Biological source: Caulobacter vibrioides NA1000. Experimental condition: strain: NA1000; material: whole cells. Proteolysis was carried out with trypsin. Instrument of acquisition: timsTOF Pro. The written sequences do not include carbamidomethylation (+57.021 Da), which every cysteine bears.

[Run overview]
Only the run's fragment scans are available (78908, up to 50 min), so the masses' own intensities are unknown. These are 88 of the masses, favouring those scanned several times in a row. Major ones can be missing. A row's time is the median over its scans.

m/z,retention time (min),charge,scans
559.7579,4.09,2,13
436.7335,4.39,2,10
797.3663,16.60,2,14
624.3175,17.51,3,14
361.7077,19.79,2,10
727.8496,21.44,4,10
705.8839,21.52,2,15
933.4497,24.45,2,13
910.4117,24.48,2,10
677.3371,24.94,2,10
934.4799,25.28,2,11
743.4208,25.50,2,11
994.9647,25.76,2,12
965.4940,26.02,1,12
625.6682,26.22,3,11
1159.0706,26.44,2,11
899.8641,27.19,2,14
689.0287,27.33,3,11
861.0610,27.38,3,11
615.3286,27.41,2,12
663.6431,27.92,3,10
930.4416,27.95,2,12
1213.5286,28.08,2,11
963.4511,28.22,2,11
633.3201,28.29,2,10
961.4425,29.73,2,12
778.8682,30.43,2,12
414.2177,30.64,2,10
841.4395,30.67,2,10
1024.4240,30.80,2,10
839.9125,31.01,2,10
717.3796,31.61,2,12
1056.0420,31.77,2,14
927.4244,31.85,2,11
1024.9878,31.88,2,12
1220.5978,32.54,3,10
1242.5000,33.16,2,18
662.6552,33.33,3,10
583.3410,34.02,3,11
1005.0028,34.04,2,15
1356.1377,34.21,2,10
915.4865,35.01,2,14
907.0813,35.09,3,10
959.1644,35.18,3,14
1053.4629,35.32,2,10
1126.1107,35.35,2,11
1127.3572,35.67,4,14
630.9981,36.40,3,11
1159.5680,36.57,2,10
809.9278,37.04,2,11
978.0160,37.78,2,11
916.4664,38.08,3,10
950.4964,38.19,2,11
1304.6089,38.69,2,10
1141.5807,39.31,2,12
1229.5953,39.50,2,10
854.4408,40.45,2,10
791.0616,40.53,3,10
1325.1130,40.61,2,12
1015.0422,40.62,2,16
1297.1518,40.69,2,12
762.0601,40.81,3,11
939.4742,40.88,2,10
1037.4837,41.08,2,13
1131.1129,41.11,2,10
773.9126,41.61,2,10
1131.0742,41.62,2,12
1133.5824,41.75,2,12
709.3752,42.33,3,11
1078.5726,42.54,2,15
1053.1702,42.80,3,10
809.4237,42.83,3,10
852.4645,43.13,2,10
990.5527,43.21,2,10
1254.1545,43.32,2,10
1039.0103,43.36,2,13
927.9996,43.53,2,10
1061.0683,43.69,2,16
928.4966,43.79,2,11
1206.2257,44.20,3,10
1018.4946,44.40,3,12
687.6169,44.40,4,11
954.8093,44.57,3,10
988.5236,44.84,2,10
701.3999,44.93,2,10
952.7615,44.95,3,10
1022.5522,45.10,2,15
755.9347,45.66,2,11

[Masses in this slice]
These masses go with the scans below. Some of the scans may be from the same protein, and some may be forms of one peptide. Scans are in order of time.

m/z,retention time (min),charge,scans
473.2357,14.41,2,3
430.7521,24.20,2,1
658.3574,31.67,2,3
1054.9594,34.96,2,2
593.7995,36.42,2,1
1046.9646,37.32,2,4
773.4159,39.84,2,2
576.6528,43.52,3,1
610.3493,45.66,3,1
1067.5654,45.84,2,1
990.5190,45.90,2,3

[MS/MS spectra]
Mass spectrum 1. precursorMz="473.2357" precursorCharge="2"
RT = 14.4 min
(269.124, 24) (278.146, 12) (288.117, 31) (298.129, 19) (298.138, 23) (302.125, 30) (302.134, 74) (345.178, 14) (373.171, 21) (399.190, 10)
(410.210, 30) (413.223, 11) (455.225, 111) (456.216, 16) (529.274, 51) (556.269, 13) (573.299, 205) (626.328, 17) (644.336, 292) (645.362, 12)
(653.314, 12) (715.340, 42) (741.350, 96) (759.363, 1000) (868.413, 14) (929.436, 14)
Interpreted peaks: 759.36 y7, 644.34 y6, 573.30 y5, 455.23 y4-NH3, 741.35 y7-H2O, 302.13 b3, 288.12 int. DAT, 298.14 int. PAE, 373.17 b4, 626.33 y6-H2O, 345.18 a4, 556.27 y5-NH3, 278.15 y5-H2O++, 399.19 int. TPAE
Best candidate: SVDATPAER (fairly high)

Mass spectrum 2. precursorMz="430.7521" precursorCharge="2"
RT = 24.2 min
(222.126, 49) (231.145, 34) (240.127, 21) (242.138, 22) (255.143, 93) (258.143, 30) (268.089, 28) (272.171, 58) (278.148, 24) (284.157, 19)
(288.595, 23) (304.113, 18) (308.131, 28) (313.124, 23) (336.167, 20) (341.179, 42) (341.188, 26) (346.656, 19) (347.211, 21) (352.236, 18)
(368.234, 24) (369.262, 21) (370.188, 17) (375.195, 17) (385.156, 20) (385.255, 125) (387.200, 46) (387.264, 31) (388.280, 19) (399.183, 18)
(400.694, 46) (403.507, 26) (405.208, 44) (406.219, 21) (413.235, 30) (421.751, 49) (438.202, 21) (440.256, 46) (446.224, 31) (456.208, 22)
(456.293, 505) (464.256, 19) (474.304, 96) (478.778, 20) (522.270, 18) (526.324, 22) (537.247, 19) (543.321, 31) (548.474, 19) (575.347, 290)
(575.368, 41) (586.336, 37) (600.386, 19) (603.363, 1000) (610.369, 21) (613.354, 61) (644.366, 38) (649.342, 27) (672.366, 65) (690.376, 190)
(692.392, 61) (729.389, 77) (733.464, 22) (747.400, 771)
Interpreted peaks: 603.36 y5, 456.29 y4, 385.26 y3, 255.14 y2-NH3, 272.17 y2, 421.75 parent-H2O++, 387.20 b3-H2O, 405.21 b3, 586.34 y5-NH3, 258.14 b2, 368.23 y3-NH3
Best candidate: EKFAIPR (fairly high)

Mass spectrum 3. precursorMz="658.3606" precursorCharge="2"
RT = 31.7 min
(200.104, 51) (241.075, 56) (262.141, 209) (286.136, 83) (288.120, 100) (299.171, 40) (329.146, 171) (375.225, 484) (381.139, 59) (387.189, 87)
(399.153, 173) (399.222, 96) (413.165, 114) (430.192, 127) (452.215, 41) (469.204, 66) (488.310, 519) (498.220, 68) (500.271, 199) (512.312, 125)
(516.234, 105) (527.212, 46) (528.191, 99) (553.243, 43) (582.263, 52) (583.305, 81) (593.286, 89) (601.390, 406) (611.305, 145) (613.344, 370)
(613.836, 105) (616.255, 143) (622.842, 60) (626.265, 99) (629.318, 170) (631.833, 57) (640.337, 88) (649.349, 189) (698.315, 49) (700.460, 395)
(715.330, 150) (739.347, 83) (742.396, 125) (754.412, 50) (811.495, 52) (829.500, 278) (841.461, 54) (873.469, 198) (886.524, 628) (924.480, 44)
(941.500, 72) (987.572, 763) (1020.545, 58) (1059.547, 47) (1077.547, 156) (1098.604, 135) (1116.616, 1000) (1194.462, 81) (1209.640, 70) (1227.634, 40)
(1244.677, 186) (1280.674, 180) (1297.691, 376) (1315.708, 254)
Interpreted peaks: 1116.62 y10, 987.57 y9, 886.52 y8, 488.31 y4, 375.23 y3, 601.39 y5, 700.46 y6, 829.50 y7, 1315.71 parent, 262.14 y2, 649.35 parent-H2O++, 1244.68 y11, 329.15 b3, 715.33 b7, 616.26 b6, 1098.60 y10-H2O, 430.19 b4, 413.17 b4-NH3, 613.84 y11-H2O++, 288.12 int. ETG, 399.22 int. GEVI, 387.19 int. TGEV, 941.50 b9, 469.20 b5-H2O, 622.84 y11++, 811.50 y7-H2O, 200.10 b2, 924.48 b9-NH3, 1227.63 y11-NH3
Best candidate: AQETGEVIIIDK (high)

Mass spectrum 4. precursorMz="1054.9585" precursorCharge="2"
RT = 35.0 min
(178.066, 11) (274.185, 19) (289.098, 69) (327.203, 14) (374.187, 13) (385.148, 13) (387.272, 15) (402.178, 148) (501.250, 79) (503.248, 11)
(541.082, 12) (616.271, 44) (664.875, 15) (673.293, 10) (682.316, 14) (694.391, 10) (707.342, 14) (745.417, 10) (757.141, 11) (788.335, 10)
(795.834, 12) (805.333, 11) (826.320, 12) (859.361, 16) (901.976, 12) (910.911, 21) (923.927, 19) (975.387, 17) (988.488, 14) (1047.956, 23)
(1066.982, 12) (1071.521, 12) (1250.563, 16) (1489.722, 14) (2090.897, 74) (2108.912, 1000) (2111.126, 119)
Interpreted peaks: 2108.91 parent, 402.18 b3, 501.25 b4, 289.10 b2, 616.27 b5, 910.91 y16++, 274.19 y2, 1250.56 y10, 859.36 b8, 387.27 y3, 988.49 y8, 374.19 a3, 385.15 b3-NH3, 795.83 y14-H2O++, 788.34 b7, 673.29 b6
Best candidate: CQIVDGDADM[Oxidation]EDEDLIVR (high)

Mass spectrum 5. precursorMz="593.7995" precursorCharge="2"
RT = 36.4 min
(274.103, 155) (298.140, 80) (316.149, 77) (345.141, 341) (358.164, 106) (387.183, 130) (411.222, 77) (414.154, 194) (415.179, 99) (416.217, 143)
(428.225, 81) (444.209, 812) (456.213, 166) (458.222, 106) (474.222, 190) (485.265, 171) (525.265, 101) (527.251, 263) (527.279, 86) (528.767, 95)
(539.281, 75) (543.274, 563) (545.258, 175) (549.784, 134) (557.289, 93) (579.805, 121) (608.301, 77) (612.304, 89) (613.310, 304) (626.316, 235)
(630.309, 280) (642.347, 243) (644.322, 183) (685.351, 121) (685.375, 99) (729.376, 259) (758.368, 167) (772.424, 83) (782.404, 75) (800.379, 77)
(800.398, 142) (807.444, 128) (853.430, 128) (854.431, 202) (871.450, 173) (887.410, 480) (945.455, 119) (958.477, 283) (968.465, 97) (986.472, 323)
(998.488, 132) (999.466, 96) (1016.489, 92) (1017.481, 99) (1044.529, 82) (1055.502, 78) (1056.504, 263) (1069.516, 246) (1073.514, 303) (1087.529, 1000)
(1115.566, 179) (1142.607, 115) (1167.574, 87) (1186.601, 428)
Interpreted peaks: no assignments
Best candidate: unidentified

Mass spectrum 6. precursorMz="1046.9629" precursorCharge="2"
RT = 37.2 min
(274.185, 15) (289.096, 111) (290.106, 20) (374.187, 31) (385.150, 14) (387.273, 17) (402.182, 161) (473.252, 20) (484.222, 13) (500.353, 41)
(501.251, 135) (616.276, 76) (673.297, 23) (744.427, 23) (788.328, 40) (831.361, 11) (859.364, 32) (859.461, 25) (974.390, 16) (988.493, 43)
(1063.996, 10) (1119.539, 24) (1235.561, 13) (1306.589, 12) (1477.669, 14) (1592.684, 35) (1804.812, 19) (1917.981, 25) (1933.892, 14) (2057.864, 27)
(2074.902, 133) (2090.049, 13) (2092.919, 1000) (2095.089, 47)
Compared with scan 4, this peptide measures about 15.99 Da lighter. The peaks in common include that scan's b4, b5, b6, b7, b8, y2, y3 and y8.
Interpreted peaks: 2092.92 parent, 402.18 b3, 501.25 b4, 289.10 b2, 616.28 b5, 988.49 y8, 500.35 y4, 788.33 b7, 1592.68 y14, 859.36 b8, 374.19 a3, 859.46 y7, 1119.54 y9, 673.30 b6, 744.43 y6, 473.25 a4, 1804.81 y16, 387.27 y3, 974.39 b9, 274.19 y2, 385.15 b3-NH3, 1477.67 y13, 484.22 b4-NH3
Best candidate: CQIVDGDADMEDEDLIVR (high)

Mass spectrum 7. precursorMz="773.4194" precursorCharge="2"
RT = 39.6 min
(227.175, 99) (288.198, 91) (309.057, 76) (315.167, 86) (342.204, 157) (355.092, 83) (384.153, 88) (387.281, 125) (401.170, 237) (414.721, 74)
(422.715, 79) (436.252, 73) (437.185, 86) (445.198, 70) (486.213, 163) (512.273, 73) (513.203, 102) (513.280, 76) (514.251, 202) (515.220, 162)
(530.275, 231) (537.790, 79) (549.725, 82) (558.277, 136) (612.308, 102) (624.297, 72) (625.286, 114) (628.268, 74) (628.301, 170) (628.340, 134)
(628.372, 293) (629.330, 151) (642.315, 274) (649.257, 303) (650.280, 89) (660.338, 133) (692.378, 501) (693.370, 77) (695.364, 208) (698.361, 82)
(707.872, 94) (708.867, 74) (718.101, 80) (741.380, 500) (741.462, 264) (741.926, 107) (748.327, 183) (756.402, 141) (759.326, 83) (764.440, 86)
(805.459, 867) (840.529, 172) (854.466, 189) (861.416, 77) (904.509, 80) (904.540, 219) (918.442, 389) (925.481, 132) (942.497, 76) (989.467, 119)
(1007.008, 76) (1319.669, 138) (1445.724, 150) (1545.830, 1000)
Interpreted peaks: 1545.83 parent, 805.46 y7, 692.38 y6, 741.38 b7, 642.32 b6, 741.46 y7-CH4SO, 401.17 int. LDGD, 904.54 y8, 514.25 b5, 854.47 b8, 840.53 y8-CH4SO, 342.20 b3, 1319.67 y12, 628.34 y12-CH4SO++, 660.34 y12++, 625.29 b6-NH3, 227.18 b2, 707.87 y13-H2O++, 624.30 b6-H2O
Best candidate: LLDGDQVISM[Oxidation]AVLR (high)

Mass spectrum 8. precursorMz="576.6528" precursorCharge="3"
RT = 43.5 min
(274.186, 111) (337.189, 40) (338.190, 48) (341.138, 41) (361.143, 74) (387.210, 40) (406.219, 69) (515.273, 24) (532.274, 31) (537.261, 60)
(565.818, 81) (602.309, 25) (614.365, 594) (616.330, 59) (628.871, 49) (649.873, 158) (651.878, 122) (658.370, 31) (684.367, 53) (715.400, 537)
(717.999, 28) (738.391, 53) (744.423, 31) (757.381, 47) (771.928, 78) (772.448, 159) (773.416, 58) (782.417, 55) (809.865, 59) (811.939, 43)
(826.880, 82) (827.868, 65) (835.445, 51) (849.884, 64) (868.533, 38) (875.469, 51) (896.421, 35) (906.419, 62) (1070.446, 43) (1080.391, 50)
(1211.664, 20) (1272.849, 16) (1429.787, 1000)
Interpreted peaks: 1429.79 y12, 614.37 y10++, 715.40 y12++, 649.87 y11++, 274.19 y2, 771.93 y13++, 744.42 y6
Best candidate: ANIMAVVREELVEVR (fairly high)

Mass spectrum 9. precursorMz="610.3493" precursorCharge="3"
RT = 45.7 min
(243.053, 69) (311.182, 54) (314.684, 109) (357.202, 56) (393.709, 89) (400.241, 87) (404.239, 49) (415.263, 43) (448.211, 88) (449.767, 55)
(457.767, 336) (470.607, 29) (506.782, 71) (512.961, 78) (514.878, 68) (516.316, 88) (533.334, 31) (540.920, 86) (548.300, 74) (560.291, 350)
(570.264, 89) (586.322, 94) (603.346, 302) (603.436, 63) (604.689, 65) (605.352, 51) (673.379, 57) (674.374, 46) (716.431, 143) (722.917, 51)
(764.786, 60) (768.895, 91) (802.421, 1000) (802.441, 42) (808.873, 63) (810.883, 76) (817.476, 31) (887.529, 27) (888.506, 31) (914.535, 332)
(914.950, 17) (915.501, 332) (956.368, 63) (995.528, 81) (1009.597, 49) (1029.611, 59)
Interpreted peaks: 802.42 b7, 560.29 b5, 457.77 y8++, 914.54 y8, 915.50 b8, 603.35 y5, 716.43 y6, 586.32 y5-NH3, 516.32 y4, 400.24 y7-H2O++, 995.53 b9-NH3, 548.30 b10-H2O++, 506.78 b9++, 673.38 b6, 1009.60 y9-H2O, 817.48 y7
Best candidate: RQAFGLELPTLSILDR (high)

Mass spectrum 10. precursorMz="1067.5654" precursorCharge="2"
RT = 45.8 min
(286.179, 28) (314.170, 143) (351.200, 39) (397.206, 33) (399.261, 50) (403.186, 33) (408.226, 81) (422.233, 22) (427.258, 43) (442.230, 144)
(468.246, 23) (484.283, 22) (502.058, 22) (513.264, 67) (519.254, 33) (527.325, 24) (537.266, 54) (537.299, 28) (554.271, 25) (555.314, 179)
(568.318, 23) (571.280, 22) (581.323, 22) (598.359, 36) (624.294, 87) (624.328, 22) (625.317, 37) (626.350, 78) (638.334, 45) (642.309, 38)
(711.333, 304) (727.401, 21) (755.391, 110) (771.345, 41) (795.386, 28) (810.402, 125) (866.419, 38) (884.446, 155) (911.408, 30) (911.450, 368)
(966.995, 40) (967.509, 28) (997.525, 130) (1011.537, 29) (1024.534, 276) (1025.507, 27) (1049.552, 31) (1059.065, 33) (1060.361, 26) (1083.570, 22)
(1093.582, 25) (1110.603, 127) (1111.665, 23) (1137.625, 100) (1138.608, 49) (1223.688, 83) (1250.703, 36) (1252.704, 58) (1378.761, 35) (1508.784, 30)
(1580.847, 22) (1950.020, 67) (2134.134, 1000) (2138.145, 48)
Interpreted peaks: 2134.13 parent, 911.45 y9, 711.33 y7, 1024.53 y10, 555.31 b6, 884.45 b9, 314.17 b3, 997.53 b10, 1110.60 b11, 810.40 y8, 755.39 b8, 1137.63 y11, 624.29 y6, 1223.69 b12, 408.23 y4, 626.35 b7, 1950.02 y19, 537.27 y5, 399.26 a4, 427.26 b4, 967.00 y19-NH3++, 351.20 y3, 866.42 b9-H2O, 1250.70 y12, 598.36 a7, 403.19 int. VSSE, 519.25 y5-H2O, 1059.07 parent-NH3++, 1508.78 y14, 537.30 b6-H2O, 286.18 a3, 484.28 b5, 727.40 a8
Best candidate: IAELGAAEEILLTVSSEGFGK (high)

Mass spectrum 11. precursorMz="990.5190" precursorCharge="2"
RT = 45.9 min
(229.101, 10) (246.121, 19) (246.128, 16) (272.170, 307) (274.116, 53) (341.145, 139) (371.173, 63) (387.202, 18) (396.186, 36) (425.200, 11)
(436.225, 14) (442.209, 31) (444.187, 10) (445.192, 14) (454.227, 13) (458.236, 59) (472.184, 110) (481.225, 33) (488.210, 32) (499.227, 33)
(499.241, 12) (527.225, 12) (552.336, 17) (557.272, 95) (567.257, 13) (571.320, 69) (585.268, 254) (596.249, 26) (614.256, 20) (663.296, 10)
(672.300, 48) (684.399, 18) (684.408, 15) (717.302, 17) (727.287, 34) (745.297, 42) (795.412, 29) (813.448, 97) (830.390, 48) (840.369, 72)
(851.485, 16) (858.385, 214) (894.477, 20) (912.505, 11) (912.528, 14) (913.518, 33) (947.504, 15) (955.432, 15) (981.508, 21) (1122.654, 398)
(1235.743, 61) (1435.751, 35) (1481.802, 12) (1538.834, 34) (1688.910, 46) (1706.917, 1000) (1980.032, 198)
Interpreted peaks: 1706.92 y16, 1122.65 y10, 272.17 y2, 585.27 int. PAGDML, 858.39 b8, 1980.03 parent, 341.15 int. PAGD, 472.18 int. PAGDM, 813.45 y7, 840.37 b8-H2O, 571.32 y5, 371.17 b3, 1235.74 y11, 458.24 y4, 274.12 b2, 830.39 a8, 1688.91 y16-H2O, 745.30 b7, 1538.83 y14, 727.29 b7-H2O, 481.23 b5-H2O, 499.23 b5, 442.21 b4, 596.25 b6-H2O, 981.51 parent-H2O++, 614.26 b6, 246.12 a2, 387.20 y3, 552.34 int. PLVEL, 717.30 a7, 684.41 y6, 955.43 b9, 1481.80 y13, 912.51 y8
Best candidate: SWPAGDMLPLVELIADPR (high)

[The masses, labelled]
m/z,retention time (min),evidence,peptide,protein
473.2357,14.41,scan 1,SVDATPAER,gyrA
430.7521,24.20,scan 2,EKFAIPR,gyrA
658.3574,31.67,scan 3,AQETGEVIIIDK,Uncharacterized protein (A0A0H3CDE9)
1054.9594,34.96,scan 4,CQIVDGDADM[Oxidation]EDEDLIVR,gyrA
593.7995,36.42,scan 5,not assigned,-
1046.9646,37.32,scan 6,CQIVDGDADMEDEDLIVR,gyrA
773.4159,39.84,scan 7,LLDGDQVISM[Oxidation]AVLR,gyrA
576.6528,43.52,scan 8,ANIMAVVREELVEVR,gyrA
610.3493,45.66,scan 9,RQAFGLELPTLSILDR,Uncharacterized protein (A0A0H3CDE9)
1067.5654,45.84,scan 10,IAELGAAEEILLTVSSEGFGK,gyrA
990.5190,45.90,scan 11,SWPAGDMLPLVELIADPR,gyrA

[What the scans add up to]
- Scans 1, 2, 4, 6, 7, 8, 10 and 11: 7 peptides of DNA gyrase subunit A (gyrA, A0A0H3C8L4). These scans cover residues 422-439, 496-517, 519-536, 730-752 and 795-815 of its 919 residues.
- Scans 3 and 9: 2 peptides of Uncharacterized protein (CCNA_02913, A0A0H3CDE9). These scans cover residues 67-78 and 86-101 of its 185 residues.